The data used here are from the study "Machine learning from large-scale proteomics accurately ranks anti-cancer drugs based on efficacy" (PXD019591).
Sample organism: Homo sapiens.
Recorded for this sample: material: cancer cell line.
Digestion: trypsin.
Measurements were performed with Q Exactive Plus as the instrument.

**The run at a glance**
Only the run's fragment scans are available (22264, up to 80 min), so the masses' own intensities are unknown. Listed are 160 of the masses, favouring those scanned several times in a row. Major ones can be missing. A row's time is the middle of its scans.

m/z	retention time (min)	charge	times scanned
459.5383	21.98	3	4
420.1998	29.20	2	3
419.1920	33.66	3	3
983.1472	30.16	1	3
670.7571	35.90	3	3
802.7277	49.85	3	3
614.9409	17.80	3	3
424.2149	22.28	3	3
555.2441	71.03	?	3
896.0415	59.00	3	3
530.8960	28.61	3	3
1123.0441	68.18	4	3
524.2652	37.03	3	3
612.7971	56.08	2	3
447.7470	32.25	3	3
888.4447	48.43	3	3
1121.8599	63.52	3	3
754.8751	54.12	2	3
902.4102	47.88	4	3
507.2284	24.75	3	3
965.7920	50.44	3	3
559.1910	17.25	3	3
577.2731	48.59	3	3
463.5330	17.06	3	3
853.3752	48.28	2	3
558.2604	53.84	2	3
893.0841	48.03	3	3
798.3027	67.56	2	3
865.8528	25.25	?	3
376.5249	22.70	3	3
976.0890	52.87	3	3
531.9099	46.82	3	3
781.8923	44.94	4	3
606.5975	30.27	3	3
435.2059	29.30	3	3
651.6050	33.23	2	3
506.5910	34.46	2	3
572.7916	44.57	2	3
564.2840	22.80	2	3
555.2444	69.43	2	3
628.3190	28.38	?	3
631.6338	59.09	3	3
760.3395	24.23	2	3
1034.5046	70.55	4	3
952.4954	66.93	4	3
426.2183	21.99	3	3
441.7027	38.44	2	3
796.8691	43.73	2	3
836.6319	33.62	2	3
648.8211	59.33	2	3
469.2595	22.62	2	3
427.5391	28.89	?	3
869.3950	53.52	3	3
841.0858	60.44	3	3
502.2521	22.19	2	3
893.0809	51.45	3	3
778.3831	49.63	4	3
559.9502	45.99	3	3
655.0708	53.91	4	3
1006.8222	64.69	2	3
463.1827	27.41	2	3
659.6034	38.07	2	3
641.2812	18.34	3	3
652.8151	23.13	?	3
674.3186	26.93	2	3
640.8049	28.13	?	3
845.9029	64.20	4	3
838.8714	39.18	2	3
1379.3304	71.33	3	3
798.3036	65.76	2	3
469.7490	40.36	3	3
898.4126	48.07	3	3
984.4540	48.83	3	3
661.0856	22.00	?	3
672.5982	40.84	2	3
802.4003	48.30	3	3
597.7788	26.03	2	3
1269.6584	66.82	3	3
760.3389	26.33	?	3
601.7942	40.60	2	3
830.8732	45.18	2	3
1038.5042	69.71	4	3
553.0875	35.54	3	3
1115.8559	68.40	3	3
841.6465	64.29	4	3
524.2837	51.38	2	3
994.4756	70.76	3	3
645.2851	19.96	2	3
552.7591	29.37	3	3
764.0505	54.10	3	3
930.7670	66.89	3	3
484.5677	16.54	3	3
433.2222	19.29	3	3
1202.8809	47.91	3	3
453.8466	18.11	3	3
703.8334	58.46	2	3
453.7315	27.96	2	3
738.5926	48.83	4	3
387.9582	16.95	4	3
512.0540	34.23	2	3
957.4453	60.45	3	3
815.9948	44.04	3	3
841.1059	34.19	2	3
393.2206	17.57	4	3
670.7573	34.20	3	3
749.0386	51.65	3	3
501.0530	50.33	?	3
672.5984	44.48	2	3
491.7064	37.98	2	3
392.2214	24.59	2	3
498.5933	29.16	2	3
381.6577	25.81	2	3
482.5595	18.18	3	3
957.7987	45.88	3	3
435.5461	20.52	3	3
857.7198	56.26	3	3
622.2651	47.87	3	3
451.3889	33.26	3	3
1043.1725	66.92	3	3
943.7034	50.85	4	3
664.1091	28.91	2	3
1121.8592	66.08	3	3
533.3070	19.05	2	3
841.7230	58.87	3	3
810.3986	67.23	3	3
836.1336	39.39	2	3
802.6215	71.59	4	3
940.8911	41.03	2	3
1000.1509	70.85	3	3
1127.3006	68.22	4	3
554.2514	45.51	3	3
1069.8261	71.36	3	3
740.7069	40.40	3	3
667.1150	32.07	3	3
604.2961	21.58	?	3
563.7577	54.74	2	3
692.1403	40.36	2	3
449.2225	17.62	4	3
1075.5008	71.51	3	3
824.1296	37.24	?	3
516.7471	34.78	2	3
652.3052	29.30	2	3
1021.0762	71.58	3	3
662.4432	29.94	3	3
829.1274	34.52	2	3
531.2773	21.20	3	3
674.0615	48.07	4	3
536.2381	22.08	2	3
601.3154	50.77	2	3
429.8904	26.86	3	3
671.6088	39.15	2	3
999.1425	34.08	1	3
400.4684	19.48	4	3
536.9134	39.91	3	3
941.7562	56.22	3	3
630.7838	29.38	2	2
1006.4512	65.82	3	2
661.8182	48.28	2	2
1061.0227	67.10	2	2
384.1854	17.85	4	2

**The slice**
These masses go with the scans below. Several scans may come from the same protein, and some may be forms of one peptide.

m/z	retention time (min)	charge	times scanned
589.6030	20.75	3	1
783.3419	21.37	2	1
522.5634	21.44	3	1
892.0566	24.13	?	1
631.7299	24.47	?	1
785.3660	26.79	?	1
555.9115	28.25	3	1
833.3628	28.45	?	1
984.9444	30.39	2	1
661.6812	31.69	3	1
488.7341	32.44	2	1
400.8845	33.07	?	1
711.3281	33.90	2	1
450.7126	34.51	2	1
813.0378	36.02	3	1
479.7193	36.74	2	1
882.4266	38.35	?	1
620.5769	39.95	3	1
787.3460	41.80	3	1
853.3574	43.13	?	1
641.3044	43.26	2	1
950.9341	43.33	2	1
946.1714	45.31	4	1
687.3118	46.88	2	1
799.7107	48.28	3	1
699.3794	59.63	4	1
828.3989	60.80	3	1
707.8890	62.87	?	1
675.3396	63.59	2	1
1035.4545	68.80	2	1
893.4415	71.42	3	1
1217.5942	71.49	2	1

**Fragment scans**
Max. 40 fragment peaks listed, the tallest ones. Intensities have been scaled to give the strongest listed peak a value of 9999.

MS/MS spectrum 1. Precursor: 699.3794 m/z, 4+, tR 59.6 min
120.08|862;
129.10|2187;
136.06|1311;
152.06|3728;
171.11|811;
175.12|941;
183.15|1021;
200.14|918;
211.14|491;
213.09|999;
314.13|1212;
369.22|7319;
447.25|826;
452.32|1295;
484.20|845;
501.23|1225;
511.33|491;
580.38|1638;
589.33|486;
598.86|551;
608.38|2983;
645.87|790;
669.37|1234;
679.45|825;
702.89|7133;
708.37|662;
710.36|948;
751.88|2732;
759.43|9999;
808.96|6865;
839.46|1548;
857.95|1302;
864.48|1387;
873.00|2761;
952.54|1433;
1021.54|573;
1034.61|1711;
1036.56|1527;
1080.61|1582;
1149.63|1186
Best match: GDTNIKPILQVINIRPITTGNS(ph)PPR [more likely than not]; else GDTNIKPILQVINIRPITT(ph)GNSPPR [less likely]
From: Replication protein A 70 kDa DNA-binding subunit (RPA1, P27694)
Peak assignments for the first candidate: y1 = 175.12, internal PI = 211.14, y3 = 369.22, internal IKPI = 452.32, b5-17 = 484.20, b5 = 501.23, y11-98^2 = 589.33, y12-98^2 = 645.87, y13-98^2 = 702.89, b7-18 = 708.37, y7-98 = 710.36, y13^2 = 751.88, y14-98^2 = 759.43, y15-98^2 = 808.96, b8 = 839.46, y15^2 = 857.95, y16-98^2 = 873.00, b9 = 952.54, y10-98 = 1021.54, y19-98^2 = 1034.61, b10 = 1080.61

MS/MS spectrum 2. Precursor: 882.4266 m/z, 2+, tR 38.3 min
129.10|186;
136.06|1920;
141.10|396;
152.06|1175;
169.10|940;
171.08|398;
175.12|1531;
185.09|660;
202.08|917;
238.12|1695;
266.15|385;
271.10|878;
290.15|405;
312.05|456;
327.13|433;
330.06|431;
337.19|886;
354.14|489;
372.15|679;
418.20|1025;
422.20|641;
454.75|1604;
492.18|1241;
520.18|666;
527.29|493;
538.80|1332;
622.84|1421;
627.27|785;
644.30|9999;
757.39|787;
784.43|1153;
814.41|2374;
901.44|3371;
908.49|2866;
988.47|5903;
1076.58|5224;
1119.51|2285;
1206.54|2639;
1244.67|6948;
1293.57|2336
Best match: SPS(ph)PAPAPAPAAAAGPPTR [more likely than not]; else S(ph)PSPAPAPAPAAAAGPPTR [less likely]
From: Splicing factor, arginine/serine-rich 19 (SCAF1, Q9H7N4)
Peak assignments for the first candidate: y1 = 175.12, b2 = 185.09, internal PAP = 266.15, internal PAPA = 337.19, b5-98 = 422.20, y10^2 = 454.75, a5 = 492.18, b5 = 520.18, y5 = 527.29, y12^2 = 538.80, y14^2 = 622.84, y10 = 908.49, y12 = 1076.58, y14 = 1244.67

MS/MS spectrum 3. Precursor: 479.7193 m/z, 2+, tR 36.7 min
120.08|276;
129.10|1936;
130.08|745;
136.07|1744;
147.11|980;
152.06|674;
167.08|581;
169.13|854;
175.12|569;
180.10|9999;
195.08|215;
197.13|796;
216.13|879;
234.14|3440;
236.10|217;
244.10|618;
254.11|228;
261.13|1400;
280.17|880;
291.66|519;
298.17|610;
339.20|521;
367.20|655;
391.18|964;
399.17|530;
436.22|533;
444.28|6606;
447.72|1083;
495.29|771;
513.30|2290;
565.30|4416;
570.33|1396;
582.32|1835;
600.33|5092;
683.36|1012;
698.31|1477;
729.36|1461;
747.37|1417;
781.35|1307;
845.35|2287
Best match: IM(ox)SS(ph)PLSK [highly likely]
From: Large ribosomal subunit protein uL24 (RPL26, P61254) (or a close relative)
Peak assignments: y1-18 = 129.10, y1-17 = 130.08, y1 = 147.11, b2-64 = 197.13, y2-18 = 216.13, y2 = 234.14, b2 = 261.13, internal PLS-18 = 280.17, internal PLS = 298.17, y4 = 444.28, precursor-64^2 = 447.72, y5-98 = 513.30, y6-98 = 600.33, y6 = 698.31, y7-98 = 747.37, y7-64 = 781.35, y7 = 845.35

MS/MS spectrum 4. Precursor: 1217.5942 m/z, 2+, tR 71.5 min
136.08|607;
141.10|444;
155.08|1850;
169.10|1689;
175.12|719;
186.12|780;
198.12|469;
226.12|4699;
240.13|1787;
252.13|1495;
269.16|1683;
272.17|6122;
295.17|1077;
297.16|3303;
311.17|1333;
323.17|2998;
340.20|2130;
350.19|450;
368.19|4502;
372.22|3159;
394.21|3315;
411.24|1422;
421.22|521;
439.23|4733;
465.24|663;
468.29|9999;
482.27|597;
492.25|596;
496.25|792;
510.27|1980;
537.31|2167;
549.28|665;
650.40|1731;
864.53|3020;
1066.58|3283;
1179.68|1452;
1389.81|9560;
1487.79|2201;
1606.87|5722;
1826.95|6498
Best match: GPAAAAAGYGC(cam)PLLSDLTLS(ph)PVPR [almost certain]
From: Transcription factor Gibbin (AHDC1, Q5TGY3)
Peak assignments: imm. Y = 136.08, internal PA-28 = 141.10, b2 = 155.08, internal PA = 169.10, y1 = 175.12, a3 = 198.12, b3 = 226.12, internal PAA = 240.13, a4 = 269.16, y2 = 272.17, b4 = 297.16, internal PAAA = 311.17, a5 = 340.20, b5 = 368.19, a6 = 411.24, b6-18 = 421.22, b6 = 439.23, y4 = 468.29, a7 = 482.27, b7-18 = 492.25, b7 = 510.27, y5-98 = 537.31, b8-18 = 549.28, y6-98 = 650.40, y8-98 = 864.53, y11-98 = 1179.68, y13-98 = 1389.81, y13 = 1487.79, y15-98 = 1606.87, y17-98 = 1826.95

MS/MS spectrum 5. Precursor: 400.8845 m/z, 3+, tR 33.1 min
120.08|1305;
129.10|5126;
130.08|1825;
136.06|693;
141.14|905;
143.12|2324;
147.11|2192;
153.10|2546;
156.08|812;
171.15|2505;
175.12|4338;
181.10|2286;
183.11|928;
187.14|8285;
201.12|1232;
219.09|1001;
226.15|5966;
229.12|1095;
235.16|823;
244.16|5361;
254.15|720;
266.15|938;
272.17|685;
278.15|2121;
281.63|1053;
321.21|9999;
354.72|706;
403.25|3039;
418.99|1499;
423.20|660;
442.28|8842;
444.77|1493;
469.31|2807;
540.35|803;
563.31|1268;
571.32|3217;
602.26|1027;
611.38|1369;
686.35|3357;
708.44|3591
Best match: TIT(ph)PPAAPKPK [highly likely]
From: PHD finger protein 21A (PHF21A, Q96BD5)
Peak assignments: y1-18 = 129.10, y1-17 = 130.08, y1 = 147.11, a2 = 187.14, y2-18 = 226.15, y4^2 = 235.16, y2 = 244.16, internal PPA = 266.15, y7^2 = 354.72, y8^2 = 403.25, y9-98^2 = 444.77, y4 = 469.31, y5 = 540.35, b6-98 = 563.31, y6 = 611.38, y7 = 708.44

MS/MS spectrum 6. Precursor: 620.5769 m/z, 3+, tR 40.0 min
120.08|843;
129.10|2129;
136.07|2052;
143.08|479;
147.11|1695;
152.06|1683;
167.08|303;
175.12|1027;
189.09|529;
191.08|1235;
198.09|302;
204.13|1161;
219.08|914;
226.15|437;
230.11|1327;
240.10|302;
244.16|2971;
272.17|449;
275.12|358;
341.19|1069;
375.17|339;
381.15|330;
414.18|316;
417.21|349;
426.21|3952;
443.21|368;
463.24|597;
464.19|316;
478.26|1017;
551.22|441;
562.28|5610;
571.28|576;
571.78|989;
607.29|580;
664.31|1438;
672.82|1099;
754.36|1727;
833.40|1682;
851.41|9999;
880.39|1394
Best match: MSTS(ph)QNS(ph)IPFEHHGK [about even]; else MST(ph)SQNS(ph)IPFEHHGK [less likely]; else MST(ph)S(ph)QNSIPFEHHGK [less likely]
From: Isoform 2 of Casein kinase I isoform delta (CSNK1D, P48730-2)
Peak assignments for the first candidate: imm. F = 120.08, y1-18 = 129.10, y1 = 147.11, internal ST = 189.09, a2 = 191.08, y2 = 204.13, b2 = 219.08, internal HH = 275.12, y3 = 341.19, internal FEH = 414.18, y7-18^2 = 417.21, y7^2 = 426.21, y5 = 607.29, y6 = 754.36, y7-18 = 833.40, y7 = 851.41

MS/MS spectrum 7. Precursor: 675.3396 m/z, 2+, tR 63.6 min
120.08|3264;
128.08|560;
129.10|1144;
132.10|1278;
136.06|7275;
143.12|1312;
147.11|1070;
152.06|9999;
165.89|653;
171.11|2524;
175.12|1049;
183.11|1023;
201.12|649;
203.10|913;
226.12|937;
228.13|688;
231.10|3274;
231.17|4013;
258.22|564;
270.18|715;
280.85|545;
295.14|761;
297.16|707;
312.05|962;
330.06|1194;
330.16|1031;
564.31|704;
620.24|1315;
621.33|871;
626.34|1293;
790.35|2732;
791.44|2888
Best match: AVVQS(ph)PQVTEVL [almost certain]
From: MAP7 domain-containing protein 1 (MAP7D1, Q3KQU3)
Peak assignments: y1 = 132.10, a2 = 143.12, b2 = 171.11, y2 = 231.17, b3 = 270.18, internal VTE = 330.16, b6-98 = 564.31, b7 = 790.35, b8-98 = 791.44

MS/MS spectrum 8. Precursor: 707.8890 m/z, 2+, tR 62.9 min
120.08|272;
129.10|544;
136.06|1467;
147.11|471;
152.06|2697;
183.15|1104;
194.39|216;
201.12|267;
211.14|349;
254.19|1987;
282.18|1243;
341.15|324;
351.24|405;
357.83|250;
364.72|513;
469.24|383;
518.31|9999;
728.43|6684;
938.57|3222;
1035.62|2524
Best match: VS(ph)LPPIPAVSNIK [highly likely]
From: Ubiquitin-associated protein 1 (UBAP1, Q9NZ09)
Peak assignments: y1-18 = 129.10, y1 = 147.11, internal LP-28 = 183.15, internal LP = 211.14, b3-98 = 282.18, y7^2 = 364.72, internal PAVSN = 469.24, y10^2 = 518.31, y7 = 728.43, y9 = 938.57, y10 = 1035.62

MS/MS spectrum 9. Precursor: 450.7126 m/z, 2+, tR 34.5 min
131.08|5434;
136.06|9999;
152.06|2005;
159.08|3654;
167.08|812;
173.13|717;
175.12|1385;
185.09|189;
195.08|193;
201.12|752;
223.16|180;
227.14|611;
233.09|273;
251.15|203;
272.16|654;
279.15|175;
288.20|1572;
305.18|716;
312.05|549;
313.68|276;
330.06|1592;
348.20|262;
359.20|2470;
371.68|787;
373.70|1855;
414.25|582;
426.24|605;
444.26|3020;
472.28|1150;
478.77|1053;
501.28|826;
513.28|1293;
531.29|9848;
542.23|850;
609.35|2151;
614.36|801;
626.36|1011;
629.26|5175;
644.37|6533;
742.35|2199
Best match: SALSSS(ph)LR [about even]; else SALSS(ph)SLR [about even]
From: IQ motif and SEC7 domain-containing protein 1 (IQSEC1, Q6DN90)
Peak assignments for the first candidate: a2 = 131.08, b2 = 159.08, internal LS-28 = 173.13, y1 = 175.12, internal LS = 201.12, b3 = 272.16, y2 = 288.20, y6^2 = 371.68, y4-98 = 444.26, y5-98 = 531.29, y4 = 542.23, y5 = 629.26, y6-98 = 644.37, y6 = 742.35

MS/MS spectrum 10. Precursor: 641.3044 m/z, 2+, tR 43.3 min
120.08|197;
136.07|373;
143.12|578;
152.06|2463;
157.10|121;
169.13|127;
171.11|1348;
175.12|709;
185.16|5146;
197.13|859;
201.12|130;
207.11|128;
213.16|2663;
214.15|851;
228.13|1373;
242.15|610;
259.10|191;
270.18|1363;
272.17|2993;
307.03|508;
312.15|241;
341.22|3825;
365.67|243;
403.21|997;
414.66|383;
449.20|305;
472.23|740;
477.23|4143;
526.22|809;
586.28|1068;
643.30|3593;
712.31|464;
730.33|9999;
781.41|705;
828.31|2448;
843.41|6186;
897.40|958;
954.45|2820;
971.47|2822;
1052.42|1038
Best match: IVQISGNS(ph)MPR [almost certain]
From: SAFB-like transcription modulator (SLTM, Q9NWH9)
Peak assignments: y1 = 175.12, a2 = 185.16, internal IS = 201.12, b2 = 213.16, internal VQ = 228.13, internal QI = 242.15, internal SGN = 259.10, y2 = 272.17, b3 = 341.22, y7-98^2 = 365.67, y3 = 403.21, y7^2 = 414.66, y4-98 = 472.23, y9-18^2 = 526.22, y5-98 = 586.28, y6-98 = 643.30, y7-98 = 730.33, b8-98 = 781.41, y7 = 828.31, y8-98 = 843.41, y9-98 = 971.47, y9-17 = 1052.42

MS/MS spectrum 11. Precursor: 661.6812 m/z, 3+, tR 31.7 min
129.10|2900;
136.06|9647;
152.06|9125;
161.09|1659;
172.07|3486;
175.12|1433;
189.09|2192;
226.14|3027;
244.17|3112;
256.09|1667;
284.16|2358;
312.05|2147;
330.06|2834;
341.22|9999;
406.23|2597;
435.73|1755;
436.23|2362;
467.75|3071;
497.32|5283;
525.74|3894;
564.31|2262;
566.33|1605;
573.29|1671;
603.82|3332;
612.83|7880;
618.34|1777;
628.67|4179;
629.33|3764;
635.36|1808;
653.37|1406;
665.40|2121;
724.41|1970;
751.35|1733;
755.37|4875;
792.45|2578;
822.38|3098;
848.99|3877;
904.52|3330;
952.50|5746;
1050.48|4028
Best match: STLEQKPS(ph)KPAAPQVPPK [highly likely]
From: CD2-associated protein (CD2AP, Q9Y5K6)
Peak assignments: y1-18 = 129.10, a2 = 161.09, b2 = 189.09, y2 = 244.17, b3-18 = 284.16, y3 = 341.22, internal PAAPQV = 564.31, y6 = 665.40, y15-98^2 = 792.45, y16-98^2 = 848.99, y9 = 904.52

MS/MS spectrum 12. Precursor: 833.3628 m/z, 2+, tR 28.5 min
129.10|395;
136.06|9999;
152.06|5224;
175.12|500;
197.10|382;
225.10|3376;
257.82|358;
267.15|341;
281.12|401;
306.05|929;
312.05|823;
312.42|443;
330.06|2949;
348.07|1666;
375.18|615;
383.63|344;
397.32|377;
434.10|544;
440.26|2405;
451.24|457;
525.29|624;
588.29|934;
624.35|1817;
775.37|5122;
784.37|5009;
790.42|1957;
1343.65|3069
Best match: HSPAPQC(cam)PS(ph)PSPPAR [highly likely]
From: TANK-binding kinase 1-binding protein 1 (TBKBP1, A7MCY6)
Peak assignments: y1 = 175.12, a2 = 197.10, b2 = 225.10, b4-18 = 375.18, y4 = 440.26, y11-98^2 = 588.29, y6 = 624.35, precursor-98^2 = 784.37, y8-98 = 790.42, y13-98 = 1343.65

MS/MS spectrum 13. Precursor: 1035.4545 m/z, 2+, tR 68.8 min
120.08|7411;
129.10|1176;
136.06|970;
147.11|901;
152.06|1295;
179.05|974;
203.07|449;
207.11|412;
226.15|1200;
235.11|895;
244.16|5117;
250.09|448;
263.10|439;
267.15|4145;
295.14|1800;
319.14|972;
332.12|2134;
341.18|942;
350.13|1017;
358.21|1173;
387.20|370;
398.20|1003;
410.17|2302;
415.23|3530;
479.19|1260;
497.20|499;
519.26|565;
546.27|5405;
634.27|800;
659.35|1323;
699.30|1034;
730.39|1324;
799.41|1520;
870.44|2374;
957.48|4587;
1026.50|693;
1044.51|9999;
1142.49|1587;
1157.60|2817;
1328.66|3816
Best match: FFDSFGNLSSAS(ph)AIMGNPK [almost certain]
From: Hemoglobin subunit gamma-2 (HBG2, P69892) (or a close relative)
Peak assignments: imm. F = 120.08, y1-18 = 129.10, y1 = 147.11, internal DS = 203.07, internal SF-28 = 207.11, y2-18 = 226.15, internal SF = 235.11, y2 = 244.16, internal FD = 263.10, a2 = 267.15, b2 = 295.14, internal FGN = 319.14, internal FDS-18 = 332.12, y3-17 = 341.18, internal FDS = 350.13, y3 = 358.21, y4-17 = 398.20, b3 = 410.17, y4 = 415.23, b4-18 = 479.19, b4 = 497.20, y5 = 546.27, y6 = 659.35, y7 = 730.39, y8-98 = 799.41, y9-98 = 870.44, y10-98 = 957.48, y11-98 = 1044.51, y11 = 1142.49, y12-98 = 1157.60, y14-98 = 1328.66

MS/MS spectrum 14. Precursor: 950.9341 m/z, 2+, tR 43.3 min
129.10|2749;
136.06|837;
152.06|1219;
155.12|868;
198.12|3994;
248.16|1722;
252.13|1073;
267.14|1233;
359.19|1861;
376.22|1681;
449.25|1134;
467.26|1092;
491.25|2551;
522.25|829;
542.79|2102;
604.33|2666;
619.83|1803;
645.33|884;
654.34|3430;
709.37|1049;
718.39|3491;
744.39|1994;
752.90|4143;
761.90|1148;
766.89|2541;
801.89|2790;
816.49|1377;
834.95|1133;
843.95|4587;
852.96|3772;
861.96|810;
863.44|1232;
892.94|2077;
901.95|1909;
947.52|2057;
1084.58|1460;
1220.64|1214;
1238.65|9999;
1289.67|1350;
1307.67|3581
Best match: IS(ph)SKS(ph)PGHMVILDQTK [more likely than not]; else ISS(ph)KS(ph)PGHMVILDQTK [less likely]
From: SAFB-like transcription modulator (SLTM, Q9NWH9)
Peak assignments for the first candidate: y1-18 = 129.10, y2 = 248.16, y3-17 = 359.19, y3 = 376.22, y4 = 491.25, internal PGHMV = 522.25, y9^2 = 542.79, y5 = 604.33, y11^2 = 619.83, y12-98^2 = 654.34, y13-98^2 = 718.39, y14-98^2 = 761.90, y14-18^2 = 801.89, precursor-98^2 = 901.95, y8 = 947.52, y9 = 1084.58, y11-18 = 1220.64, y11 = 1238.65, y12-98 = 1307.67

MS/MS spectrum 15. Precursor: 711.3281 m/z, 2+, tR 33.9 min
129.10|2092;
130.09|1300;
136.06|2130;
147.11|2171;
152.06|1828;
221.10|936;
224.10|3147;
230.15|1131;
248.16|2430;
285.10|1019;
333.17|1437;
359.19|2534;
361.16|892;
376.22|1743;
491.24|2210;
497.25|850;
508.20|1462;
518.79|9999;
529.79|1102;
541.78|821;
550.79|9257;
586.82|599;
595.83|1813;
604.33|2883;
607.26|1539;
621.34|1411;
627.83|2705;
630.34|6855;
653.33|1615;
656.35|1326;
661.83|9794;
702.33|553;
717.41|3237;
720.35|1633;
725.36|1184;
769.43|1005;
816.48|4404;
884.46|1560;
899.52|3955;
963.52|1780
Best match: S(ph)PGHM(ox)VILDQTK [almost certain]
From: SAFB-like transcription modulator (SLTM, Q9NWH9)
Peak assignments: y1-18 = 129.10, y1-17 = 130.09, y1 = 147.11, b3-98 = 224.10, y2-18 = 230.15, y2 = 248.16, internal HM(ox) = 285.10, y3-17 = 359.19, b4-98 = 361.16, y3 = 376.22, y4 = 491.24, internal HM(ox)VI = 497.25, b5-98 = 508.20, y9-64^2 = 518.79, y9-18^2 = 541.78, y9^2 = 550.79, y11-64^2 = 595.83, y5 = 604.33, b6-98 = 607.26, y11^2 = 627.83, y6 = 717.41, b7-98 = 720.35, y7 = 816.48, y8-64 = 899.52, y8 = 963.52

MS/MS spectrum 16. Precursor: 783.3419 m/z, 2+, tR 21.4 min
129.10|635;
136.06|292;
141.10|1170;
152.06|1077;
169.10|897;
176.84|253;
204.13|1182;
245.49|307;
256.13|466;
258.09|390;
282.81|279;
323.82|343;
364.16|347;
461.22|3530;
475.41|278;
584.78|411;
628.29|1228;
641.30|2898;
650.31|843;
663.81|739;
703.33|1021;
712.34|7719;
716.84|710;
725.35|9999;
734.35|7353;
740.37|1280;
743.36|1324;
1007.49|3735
Best match: PASGPSSRPTS(ph)PC(cam)GK [highly likely]
From: Nuclear factor of activated T-cells, cytoplasmic 3 (NFATC3, Q12968)
Peak assignments: y1-18 = 129.10, a2 = 141.10, b2 = 169.10, y2 = 204.13, b3 = 256.13, internal PC(cam) = 258.09, y3 = 364.16, y4 = 461.22, y13-98^2 = 650.31, precursor-98^2 = 734.35, b8 = 740.37, b11-98 = 1007.49

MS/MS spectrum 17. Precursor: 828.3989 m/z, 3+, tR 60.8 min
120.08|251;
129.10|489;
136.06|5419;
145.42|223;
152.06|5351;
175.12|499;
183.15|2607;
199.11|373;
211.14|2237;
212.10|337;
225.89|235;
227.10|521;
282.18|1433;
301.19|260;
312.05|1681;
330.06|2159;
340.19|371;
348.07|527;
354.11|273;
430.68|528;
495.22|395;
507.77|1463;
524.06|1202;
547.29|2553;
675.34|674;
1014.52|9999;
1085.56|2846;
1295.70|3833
Best match: S(ph)SVKT(ph)PESIVPIAPELQPSTSR [less likely]; else S(ph)SVKTPES(ph)IVPIAPELQPSTSR [less likely]; else SS(ph)VKT(ph)PESIVPIAPELQPSTSR [less likely]; else SS(ph)VKTPES(ph)IVPIAPELQPSTSR [less likely]
From: Mediator of DNA damage checkpoint protein 1 (MDC1, Q14676), if the peptide is right
Peak assignments for the first candidate: y1 = 175.12, internal PI-28 = 183.15, internal PE-28 = 199.11, internal PI = 211.14, internal PE = 227.10, internal PIA = 282.18, internal PEL = 340.19, b3 = 354.11, y9^2 = 507.77, y5 = 547.29, y6 = 675.34, y9 = 1014.52, y10 = 1085.56, y12 = 1295.70

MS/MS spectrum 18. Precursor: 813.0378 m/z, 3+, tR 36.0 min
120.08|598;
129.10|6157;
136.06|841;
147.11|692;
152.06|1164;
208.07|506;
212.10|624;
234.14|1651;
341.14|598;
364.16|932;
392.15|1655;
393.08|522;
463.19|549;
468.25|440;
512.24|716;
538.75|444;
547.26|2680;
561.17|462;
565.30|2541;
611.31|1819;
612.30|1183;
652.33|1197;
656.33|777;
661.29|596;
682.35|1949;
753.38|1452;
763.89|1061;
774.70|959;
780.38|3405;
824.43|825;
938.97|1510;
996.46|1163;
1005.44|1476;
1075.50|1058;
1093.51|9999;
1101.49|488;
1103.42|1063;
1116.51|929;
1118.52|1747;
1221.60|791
Best match: (pyro)-QNS(ph)PAGNKENIKPNETSPSFSK [almost certain]
From: Ataxin-2 (ATXN2, Q99700)
Peak assignments: imm. F = 120.08, y1-18 = 129.10, y1 = 147.11, b2-18 = 208.07, internal PN = 212.10, y2 = 234.14, internal PNE = 341.14, b4-98 = 392.15, b3 = 393.08, b5-98 = 463.19, y10-17^2 = 538.75, y10^2 = 547.26, b5 = 561.17, y5 = 565.30, y11^2 = 611.31, y6 = 652.33, y19^3 = 682.35, y7 = 753.38, precursor-98^3 = 780.38, y17^2 = 938.97, y9 = 996.46, b10-98 = 1005.44, y10-18 = 1075.50, y10 = 1093.51, b11-98 = 1118.52, y11 = 1221.60

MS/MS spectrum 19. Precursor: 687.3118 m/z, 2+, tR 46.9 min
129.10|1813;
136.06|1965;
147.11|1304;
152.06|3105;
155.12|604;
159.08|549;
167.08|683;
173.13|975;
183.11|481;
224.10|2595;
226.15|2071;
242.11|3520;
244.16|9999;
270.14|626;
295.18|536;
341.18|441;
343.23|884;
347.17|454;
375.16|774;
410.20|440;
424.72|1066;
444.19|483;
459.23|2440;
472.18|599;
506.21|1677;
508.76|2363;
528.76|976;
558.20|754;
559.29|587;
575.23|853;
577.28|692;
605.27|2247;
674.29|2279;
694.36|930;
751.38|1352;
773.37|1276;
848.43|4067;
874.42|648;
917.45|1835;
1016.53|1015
Best match: ASTVS(ph)PGGYMVPK [almost certain]
From: Transcription factor Gibbin (AHDC1, Q5TGY3)
Peak assignments: y1-18 = 129.10, y1 = 147.11, b2 = 159.08, y2-18 = 226.15, b3-18 = 242.11, y2 = 244.16, b4-18 = 341.18, y3 = 343.23, internal PGGY = 375.16, y8^2 = 424.72, y9-98^2 = 459.23, internal PGGYM = 506.21, y10-98^2 = 508.76, y11-98^2 = 559.29, internal PGGYMV = 605.27, y6 = 694.36, y7 = 751.38, y8 = 848.43, y9-98 = 917.45, y10-98 = 1016.53

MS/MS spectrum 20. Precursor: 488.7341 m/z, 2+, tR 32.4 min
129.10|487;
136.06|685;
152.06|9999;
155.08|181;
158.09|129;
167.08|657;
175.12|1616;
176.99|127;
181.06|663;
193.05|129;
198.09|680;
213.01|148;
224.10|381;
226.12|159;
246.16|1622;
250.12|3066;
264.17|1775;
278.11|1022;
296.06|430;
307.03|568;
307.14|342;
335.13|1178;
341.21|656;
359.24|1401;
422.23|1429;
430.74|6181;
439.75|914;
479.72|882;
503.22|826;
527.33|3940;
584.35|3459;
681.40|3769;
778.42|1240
Best match: QS(ph)PGPALAR [almost certain]
From: Forkhead box protein K1 (FOXK1, P85037)
Peak assignments: internal PG = 155.08, y1-17 = 158.09, y1 = 175.12, b2-98 = 198.09, internal GPA = 226.12, y2 = 246.16, y5^2 = 264.17, b2 = 296.06, y7^2 = 341.21, y3 = 359.24, precursor-98^2 = 439.75, precursor-18^2 = 479.72, y5 = 527.33, y6 = 584.35, y7 = 681.40

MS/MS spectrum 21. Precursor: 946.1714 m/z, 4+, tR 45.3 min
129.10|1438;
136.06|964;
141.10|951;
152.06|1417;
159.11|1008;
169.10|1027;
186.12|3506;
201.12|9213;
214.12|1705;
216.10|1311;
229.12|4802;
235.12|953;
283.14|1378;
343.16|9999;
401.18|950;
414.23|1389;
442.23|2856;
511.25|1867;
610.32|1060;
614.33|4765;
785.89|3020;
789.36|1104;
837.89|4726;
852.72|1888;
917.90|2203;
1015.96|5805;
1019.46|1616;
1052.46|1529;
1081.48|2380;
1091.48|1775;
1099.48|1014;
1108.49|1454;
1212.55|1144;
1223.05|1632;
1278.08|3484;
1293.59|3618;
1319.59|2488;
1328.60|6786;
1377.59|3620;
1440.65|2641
Best match: DINVSVGSQQPDTKDS(ph)PVC(cam)PHFTTNGNENSSIEK [more likely than not]; else DINVSVGSQQPDT(ph)KDSPVC(cam)PHFTTNGNENSSIEK [less likely]
From: Lipopolysaccharide-responsive and beige-like anchor protein (LRBA, P50851)
Peak assignments for the first candidate: y1-18 = 129.10, internal NV-28 = 186.12, a2 = 201.12, internal NV = 214.12, internal SQ = 216.10, b2 = 229.12, internal PH = 235.12, b3 = 343.16, internal GSQQ = 401.18, a4 = 414.23, b4 = 442.23, b5-18 = 511.25, b6-18 = 610.32, y14^2 = 789.36, y15^2 = 837.89, y16^2 = 917.90, y18^2 = 1015.96, y10 = 1091.48, y12 = 1293.59, y24-98^2 = 1328.60, y24^2 = 1377.59, y13 = 1440.65

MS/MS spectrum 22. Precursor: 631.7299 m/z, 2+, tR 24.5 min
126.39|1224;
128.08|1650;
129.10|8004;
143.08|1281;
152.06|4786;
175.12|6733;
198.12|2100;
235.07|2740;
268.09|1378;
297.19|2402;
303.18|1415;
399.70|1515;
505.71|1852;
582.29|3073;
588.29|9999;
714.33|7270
Best match: M(ox)SDTGS(ph)PGMQR [highly likely]
From: Kinesin-like protein KIF1B (KIF1B, O60333)
Peak assignments: y1 = 175.12, b2 = 235.07, y2 = 303.18, y5 = 588.29, y7-98 = 714.33

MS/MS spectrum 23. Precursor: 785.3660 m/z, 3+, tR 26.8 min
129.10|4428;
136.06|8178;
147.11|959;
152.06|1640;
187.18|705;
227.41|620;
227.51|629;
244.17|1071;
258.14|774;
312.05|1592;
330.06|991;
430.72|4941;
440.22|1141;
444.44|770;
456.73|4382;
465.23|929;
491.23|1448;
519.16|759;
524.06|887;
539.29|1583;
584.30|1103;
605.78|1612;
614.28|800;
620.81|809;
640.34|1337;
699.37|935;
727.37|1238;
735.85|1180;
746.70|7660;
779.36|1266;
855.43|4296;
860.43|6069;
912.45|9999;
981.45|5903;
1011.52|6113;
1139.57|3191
Best match: RGPEVTSQGVQTSS(ph)PAC(cam)KQEK [highly likely]; else RGPEVTSQGVQTS(ph)SPAC(cam)KQEK [less likely]
From: Ataxin-2 (ATXN2, Q99700)
Peak assignments for the first candidate: y1-18 = 129.10, y1 = 147.11, y2-18 = 258.14, y7^2 = 430.72, b4 = 440.22, b9^2 = 456.73, y8-98^2 = 465.23, b5 = 539.29, b12^2 = 620.81, b6 = 640.34, b7 = 727.37, precursor-18^3 = 779.36, b8 = 855.43, y7 = 860.43, b9 = 912.45, b10 = 1011.52, b11 = 1139.57

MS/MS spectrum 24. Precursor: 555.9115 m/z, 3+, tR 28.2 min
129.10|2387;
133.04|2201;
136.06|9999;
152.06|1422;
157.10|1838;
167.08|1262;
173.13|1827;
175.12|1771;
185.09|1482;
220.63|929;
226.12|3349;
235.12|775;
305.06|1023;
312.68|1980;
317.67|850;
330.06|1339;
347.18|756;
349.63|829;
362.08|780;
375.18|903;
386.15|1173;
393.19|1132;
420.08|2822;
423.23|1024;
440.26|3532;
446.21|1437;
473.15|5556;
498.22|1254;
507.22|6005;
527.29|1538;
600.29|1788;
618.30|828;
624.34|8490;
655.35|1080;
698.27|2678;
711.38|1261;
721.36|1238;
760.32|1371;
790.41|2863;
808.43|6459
Same neutral mass as scan 12, at another charge and at about the same time. A modification may sit on another residue here, which would move the fragments between the two sites. Shared peaks include scan 12's y1, y4 and y6.
Best match: HS(ph)PAPQC(cam)PSPSPPAR [almost certain]
From: TANK-binding kinase 1-binding protein 1 (TBKBP1, A7MCY6)
Peak assignments: imm. C(cam) = 133.04, internal PS-28 = 157.10, internal PS-18 = 167.08, y1 = 175.12, internal PS = 185.09, y4^2 = 220.63, internal PQ = 226.12, b2 = 305.06, y6^2 = 312.68, y7-18^2 = 347.18, b6^2 = 349.63, b4-98 = 375.18, internal PQC(cam) = 386.15, y4-17 = 423.23, y4 = 440.26, b4 = 473.15, y5 = 527.29, b6-98 = 600.29, y6 = 624.34, b6 = 698.27, y7 = 711.38, b7-98 = 760.32, y8-18 = 790.41, y8 = 808.43

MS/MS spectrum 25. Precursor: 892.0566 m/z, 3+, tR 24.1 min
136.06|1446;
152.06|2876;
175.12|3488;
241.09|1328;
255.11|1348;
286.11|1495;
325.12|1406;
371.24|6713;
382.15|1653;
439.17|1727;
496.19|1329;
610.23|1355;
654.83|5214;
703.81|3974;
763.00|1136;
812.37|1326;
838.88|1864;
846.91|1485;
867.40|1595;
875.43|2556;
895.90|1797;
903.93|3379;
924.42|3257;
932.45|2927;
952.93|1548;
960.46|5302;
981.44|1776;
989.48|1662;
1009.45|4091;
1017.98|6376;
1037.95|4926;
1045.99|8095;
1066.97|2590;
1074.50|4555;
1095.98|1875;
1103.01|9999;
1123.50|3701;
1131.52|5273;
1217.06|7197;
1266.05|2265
Best match: AAGGGGGGGGGGGGGGGGGGVGGGGAGGGAGGGRS(ph)PVR [highly likely]
From: Short stature homeobox protein 2 (SHOX2, O60902)
Peak assignments: y1 = 175.12, y3 = 371.24, y17-98^2 = 654.83, y17^2 = 703.81, y21^2 = 838.88, y23-98^2 = 846.91, y22^2 = 867.40, y24-98^2 = 875.43, y23^2 = 895.90, y25-98^2 = 903.93, y24^2 = 924.42, y26-98^2 = 932.45, y25^2 = 952.93, y26^2 = 981.44, y28-98^2 = 989.48, y29-98^2 = 1017.98, y29^2 = 1066.97

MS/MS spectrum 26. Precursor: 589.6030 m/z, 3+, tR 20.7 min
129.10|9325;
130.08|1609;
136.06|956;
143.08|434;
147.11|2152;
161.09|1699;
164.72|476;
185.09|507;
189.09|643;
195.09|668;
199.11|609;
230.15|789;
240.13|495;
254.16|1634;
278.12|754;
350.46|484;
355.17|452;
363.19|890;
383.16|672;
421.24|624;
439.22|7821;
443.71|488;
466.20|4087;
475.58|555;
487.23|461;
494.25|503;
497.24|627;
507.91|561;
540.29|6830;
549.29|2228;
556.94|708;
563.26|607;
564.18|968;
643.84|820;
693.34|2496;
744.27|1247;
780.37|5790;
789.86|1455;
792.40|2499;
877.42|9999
Best match: STGHT(ph)PTKPSGSSVSEK [almost certain]
From: Nuclear receptor coactivator 7 (NCOA7, Q8NI08)
Peak assignments: y1-18 = 129.10, y1-17 = 130.08, y1 = 147.11, a2 = 161.09, internal PS = 185.09, b2 = 189.09, internal GH = 195.09, internal PT = 199.11, internal TK = 230.15, a4 = 355.17, y3 = 363.19, b4 = 383.16, y9^2 = 439.22, b5-98 = 466.20, y14^3 = 507.91, precursor-98^3 = 556.94, b6-98 = 563.26, b5 = 564.18, y13-98^2 = 643.84, y7 = 693.34, b7-18 = 744.27, y8 = 780.37, y15^2 = 789.86, b8-98 = 792.40, y9 = 877.42

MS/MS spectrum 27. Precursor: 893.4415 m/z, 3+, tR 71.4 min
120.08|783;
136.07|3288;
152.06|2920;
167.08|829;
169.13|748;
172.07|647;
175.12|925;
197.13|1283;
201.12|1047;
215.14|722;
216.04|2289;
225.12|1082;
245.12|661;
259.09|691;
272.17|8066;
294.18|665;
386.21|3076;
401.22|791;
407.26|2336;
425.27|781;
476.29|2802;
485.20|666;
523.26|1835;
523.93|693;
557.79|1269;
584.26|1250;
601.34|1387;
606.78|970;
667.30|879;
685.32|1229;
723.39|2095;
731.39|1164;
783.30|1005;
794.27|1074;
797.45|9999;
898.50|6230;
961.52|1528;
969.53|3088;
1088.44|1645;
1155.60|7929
Best match: T(ph)NSAEVTPPVLSVM(ox)GEATPVSIEPR with an M+1 precursor [about even]; else TNS(ph)AEVTPPVLSVM(ox)GEATPVSIEPR with an M+1 precursor [less likely]; else TNSAEVT(ph)PPVLSVM(ox)GEATPVSIEPR with an M+1 precursor [less likely]
From: Mitotic deacetylase-associated SANT domain protein (MIDEAS, Q6PJG2)
Peak assignments for the first candidate: internal PV-28 = 169.13, y1 = 175.12, internal PV = 197.13, internal VT = 201.12, y2 = 272.17, internal PPV = 294.18, y3 = 401.22, internal PPVL = 407.26, b5-98 = 485.20, b6-98 = 584.26, y5 = 601.34, b7-98 = 685.32, b7 = 783.30, y7 = 797.45, y8 = 898.50, y9 = 969.53, y11 = 1155.60

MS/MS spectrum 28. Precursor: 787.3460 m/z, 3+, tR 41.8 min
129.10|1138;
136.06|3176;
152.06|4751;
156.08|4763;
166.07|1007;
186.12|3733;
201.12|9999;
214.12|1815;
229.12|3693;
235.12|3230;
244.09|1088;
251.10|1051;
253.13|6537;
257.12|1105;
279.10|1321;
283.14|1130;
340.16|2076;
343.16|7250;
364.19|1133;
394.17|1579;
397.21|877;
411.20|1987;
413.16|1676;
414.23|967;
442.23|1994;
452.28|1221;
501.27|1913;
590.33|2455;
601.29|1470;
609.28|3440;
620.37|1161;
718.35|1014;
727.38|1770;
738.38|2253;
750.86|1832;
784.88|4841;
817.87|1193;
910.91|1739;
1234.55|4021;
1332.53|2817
Best match: DINVSVGSQQPDTKDS(ph)PVC(cam)PH [highly likely]; else DINVSVGSQQPDT(ph)KDSPVC(cam)PH [less likely]
From: Lipopolysaccharide-responsive and beige-like anchor protein (LRBA, P50851)
Peak assignments for the first candidate: y1 = 156.08, internal NV-28 = 186.12, a2 = 201.12, internal NV = 214.12, b2 = 229.12, y2-18 = 235.12, y2 = 253.13, internal QQ = 257.12, b3 = 343.16, y3 = 413.16, a4 = 414.23, b4 = 442.23, y5 = 609.28, y15-98^2 = 817.87, y17-98^2 = 910.91, y11-98 = 1234.55, y11 = 1332.53

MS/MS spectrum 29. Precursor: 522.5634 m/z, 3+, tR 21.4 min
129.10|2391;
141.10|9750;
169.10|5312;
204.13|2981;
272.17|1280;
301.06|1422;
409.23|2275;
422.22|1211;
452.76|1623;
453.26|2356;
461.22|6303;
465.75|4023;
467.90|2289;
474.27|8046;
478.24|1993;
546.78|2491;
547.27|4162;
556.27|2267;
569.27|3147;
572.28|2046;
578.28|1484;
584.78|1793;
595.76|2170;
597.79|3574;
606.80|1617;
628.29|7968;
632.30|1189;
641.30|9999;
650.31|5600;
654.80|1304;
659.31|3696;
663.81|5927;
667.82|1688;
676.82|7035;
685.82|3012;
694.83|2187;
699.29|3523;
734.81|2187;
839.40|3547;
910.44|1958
The same neutral mass as scan 16, in a different charge state and at about the same time. Shared peaks include that scan's b2, y2 and y4.
Best match: PASGPSSRPTS(ph)PC(cam)GK [about even]; else PASGPS(ph)SRPTSPC(cam)GK [less likely]; else PASGPSS(ph)RPTSPC(cam)GK [less likely]; else PASGPSSRPT(ph)SPC(cam)GK [less likely]
From: Nuclear factor of activated T-cells, cytoplasmic 3 (NFATC3, Q12968)
Peak assignments for the first candidate: y1-18 = 129.10, a2 = 141.10, b2 = 169.10, y2 = 204.13, y4 = 461.22, y11-98^2 = 578.28, y12-98^2 = 606.80, y13-98^2 = 650.31, y14-98^2 = 685.82, y13^2 = 699.29, y14^2 = 734.81

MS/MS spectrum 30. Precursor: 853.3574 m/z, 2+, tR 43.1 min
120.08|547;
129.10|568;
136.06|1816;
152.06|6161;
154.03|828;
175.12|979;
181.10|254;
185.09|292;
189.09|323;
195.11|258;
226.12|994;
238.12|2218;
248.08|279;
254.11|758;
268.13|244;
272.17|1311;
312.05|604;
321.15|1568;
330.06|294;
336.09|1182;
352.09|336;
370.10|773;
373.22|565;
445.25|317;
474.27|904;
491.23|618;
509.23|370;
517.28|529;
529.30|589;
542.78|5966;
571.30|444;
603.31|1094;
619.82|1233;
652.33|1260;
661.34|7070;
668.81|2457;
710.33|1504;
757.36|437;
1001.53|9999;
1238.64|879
Best match: STT(ph)PGT(ph)PSTIETTPR [almost certain]
From: Protein CBFA2T1 (RUNX1T1, Q06455)
Peak assignments: y1 = 175.12, internal PS = 185.09, b2 = 189.09, y2 = 272.17, internal T(ph)PG = 336.09, b3-18 = 352.09, b3 = 370.10, y3 = 373.22, y4 = 474.27, y10-98^2 = 542.78, y11-98^2 = 571.30, y5 = 603.31, y12-98^2 = 619.82, y12^2 = 668.81, y13-98^2 = 710.33, y9 = 1001.53, y12-98 = 1238.64

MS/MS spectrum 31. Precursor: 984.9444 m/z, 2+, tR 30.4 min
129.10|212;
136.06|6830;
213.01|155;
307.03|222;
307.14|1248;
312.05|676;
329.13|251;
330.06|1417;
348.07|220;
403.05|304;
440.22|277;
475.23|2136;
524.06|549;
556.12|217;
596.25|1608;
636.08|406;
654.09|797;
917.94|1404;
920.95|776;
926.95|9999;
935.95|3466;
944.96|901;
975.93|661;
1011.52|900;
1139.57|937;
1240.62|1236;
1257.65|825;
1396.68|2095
Against scan 23, this peptide measures about 385.20 Da lighter. Shared peaks include scan 23's b4, b10 and b11. Moved by the same mass: that scan's y7 to 475.23 (y4 here).
Best match: RGPEVTSQGVQTSS(ph)PAC(cam)K [more likely than not]; else RGPEVTSQGVQTS(ph)SPAC(cam)K [less likely]
From: Ataxin-2 (ATXN2, Q99700)
Peak assignments for the first candidate: y1-18 = 129.10, y2 = 307.14, internal PAC(cam) = 329.13, b4 = 440.22, y4 = 475.23, precursor-98^2 = 935.95, precursor-18^2 = 975.93, b10 = 1011.52, b11 = 1139.57, b12 = 1240.62, b14-98 = 1396.68

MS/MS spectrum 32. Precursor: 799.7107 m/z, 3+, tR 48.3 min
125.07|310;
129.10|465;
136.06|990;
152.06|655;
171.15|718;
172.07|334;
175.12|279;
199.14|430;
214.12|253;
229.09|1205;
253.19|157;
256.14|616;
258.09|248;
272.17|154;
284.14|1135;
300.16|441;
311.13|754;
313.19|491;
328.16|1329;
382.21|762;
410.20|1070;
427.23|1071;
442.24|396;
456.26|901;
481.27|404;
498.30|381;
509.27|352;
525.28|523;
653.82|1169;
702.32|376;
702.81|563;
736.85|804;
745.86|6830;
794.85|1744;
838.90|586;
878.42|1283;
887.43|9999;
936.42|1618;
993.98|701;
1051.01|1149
Best match: VVNGGVPWPSPC(cam)PS(ph)PSSRPPSR [highly likely]
From: Ataxin-2 (ATXN2, Q99700)
Peak assignments: a2 = 171.15, internal NG = 172.07, y1 = 175.12, b2 = 199.14, internal VN = 214.12, internal NGG = 229.09, internal PW-28 = 256.14, internal PC(cam) = 258.09, internal PW = 284.14, b3 = 313.19, internal VNGG = 328.16, b5-17 = 410.20, b5 = 427.23, y8^2 = 442.24, y4 = 456.26, b6-17 = 509.27, y10-98^2 = 525.28, y12-98^2 = 653.82, y12^2 = 702.81, y14-98^2 = 745.86, y14^2 = 794.85, y15-98^2 = 838.90, y16-98^2 = 887.43, y16^2 = 936.42, y19-98^2 = 993.98, y20-98^2 = 1051.01

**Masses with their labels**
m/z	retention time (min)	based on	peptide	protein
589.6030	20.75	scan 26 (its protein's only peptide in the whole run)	STGHT(ph)PTKPSGSSVSEK	NCOA7 (rests on one peptide)
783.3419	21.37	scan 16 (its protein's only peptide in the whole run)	PASGPSSRPTS(ph)PC(cam)GK	NFATC3 (rests on one peptide)
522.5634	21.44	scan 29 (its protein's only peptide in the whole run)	PASGPSSRPTS(ph)PC(cam)GK (site uncertain)	NFATC3 (rests on one peptide)
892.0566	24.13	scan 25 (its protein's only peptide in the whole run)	AAGGGGGGGGGGGGGGGGGGVGGGGAGGGAGGGRS(ph)PVR	SHOX2 (rests on one peptide)
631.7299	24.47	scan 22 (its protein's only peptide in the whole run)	M(ox)SDTGS(ph)PGMQR	KIF1B (rests on one peptide)
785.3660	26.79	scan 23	RGPEVTSQGVQTSS(ph)PAC(cam)KQEK (site uncertain)	ATXN2
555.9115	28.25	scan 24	HS(ph)PAPQC(cam)PSPSPPAR	TBKBP1
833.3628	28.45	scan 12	HSPAPQC(cam)PS(ph)PSPPAR	TBKBP1
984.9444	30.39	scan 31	RGPEVTSQGVQTSS(ph)PAC(cam)K (site uncertain)	ATXN2
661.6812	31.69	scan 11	STLEQKPS(ph)KPAAPQVPPK	CD2AP
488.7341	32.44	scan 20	QS(ph)PGPALAR	FOXK1
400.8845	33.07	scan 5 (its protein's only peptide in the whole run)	TIT(ph)PPAAPKPK	PHF21A (rests on one peptide)
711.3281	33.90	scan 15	S(ph)PGHM(ox)VILDQTK	SLTM
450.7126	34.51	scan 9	SALSSS(ph)LR (site uncertain)	IQSEC1
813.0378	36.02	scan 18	(pyro)-QNS(ph)PAGNKENIKPNETSPSFSK	ATXN2
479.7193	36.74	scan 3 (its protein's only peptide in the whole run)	IM(ox)SS(ph)PLSK	RPL26 (or a close relative) (rests on one peptide)
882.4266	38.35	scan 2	SPS(ph)PAPAPAPAAAAGPPTR (site uncertain)	SCAF1
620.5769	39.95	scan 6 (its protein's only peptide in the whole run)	MSTS(ph)QNS(ph)IPFEHHGK (site uncertain)	CSNK1D (rests on one peptide)
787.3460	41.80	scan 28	DINVSVGSQQPDTKDS(ph)PVC(cam)PH (site uncertain)	LRBA
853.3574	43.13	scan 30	STT(ph)PGT(ph)PSTIETTPR	RUNX1T1
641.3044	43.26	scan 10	IVQISGNS(ph)MPR	SLTM
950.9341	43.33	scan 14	IS(ph)SKS(ph)PGHMVILDQTK (site uncertain)	SLTM
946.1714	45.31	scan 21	DINVSVGSQQPDTKDS(ph)PVC(cam)PHFTTNGNENSSIEK (site uncertain)	LRBA
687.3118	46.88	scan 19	ASTVS(ph)PGGYMVPK	AHDC1
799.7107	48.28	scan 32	VVNGGVPWPSPC(cam)PS(ph)PSSRPPSR	ATXN2
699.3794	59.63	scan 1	GDTNIKPILQVINIRPITTGNS(ph)PPR (site uncertain)	RPA1
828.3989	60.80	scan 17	S(ph)SVKT(ph)PESIVPIAPELQPSTSR (only a guess)	MDC1, if the peptide is right
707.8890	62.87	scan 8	VS(ph)LPPIPAVSNIK	UBAP1
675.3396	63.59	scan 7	AVVQS(ph)PQVTEVL	MAP7D1
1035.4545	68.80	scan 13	FFDSFGNLSSAS(ph)AIMGNPK	HBG2 (or a close relative)
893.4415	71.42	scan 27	T(ph)NSAEVTPPVLSVM(ox)GEATPVSIEPR with an M+1 precursor (site uncertain)	MIDEAS
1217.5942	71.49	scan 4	GPAAAAAGYGC(cam)PLLSDLTLS(ph)PVPR	AHDC1

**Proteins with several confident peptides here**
- Scans 4 and 19: 2 peptides of Transcription factor Gibbin (AHDC1, Q5TGY3). These scans cover residues 1060-1072 and 1530-1553 of its 1603 residues.
- Scans 10, 14 and 15: 3 peptides of SAFB-like transcription modulator (SLTM, Q9NWH9). These scans cover residues 549-564 and 1007-1017 of its 1034 residues.
- Scans 18, 23, 31 and 32: 4 peptides of Ataxin-2 (ATXN2, Q99700). These scans cover residues 545-566, 756-777 and 876-896 of its 1313 residues.
- Scans 21 and 28: 2 peptides of Lipopolysaccharide-responsive and beige-like anchor protein (LRBA, P50851). These scans cover residues 964-997 of its 2863 residues.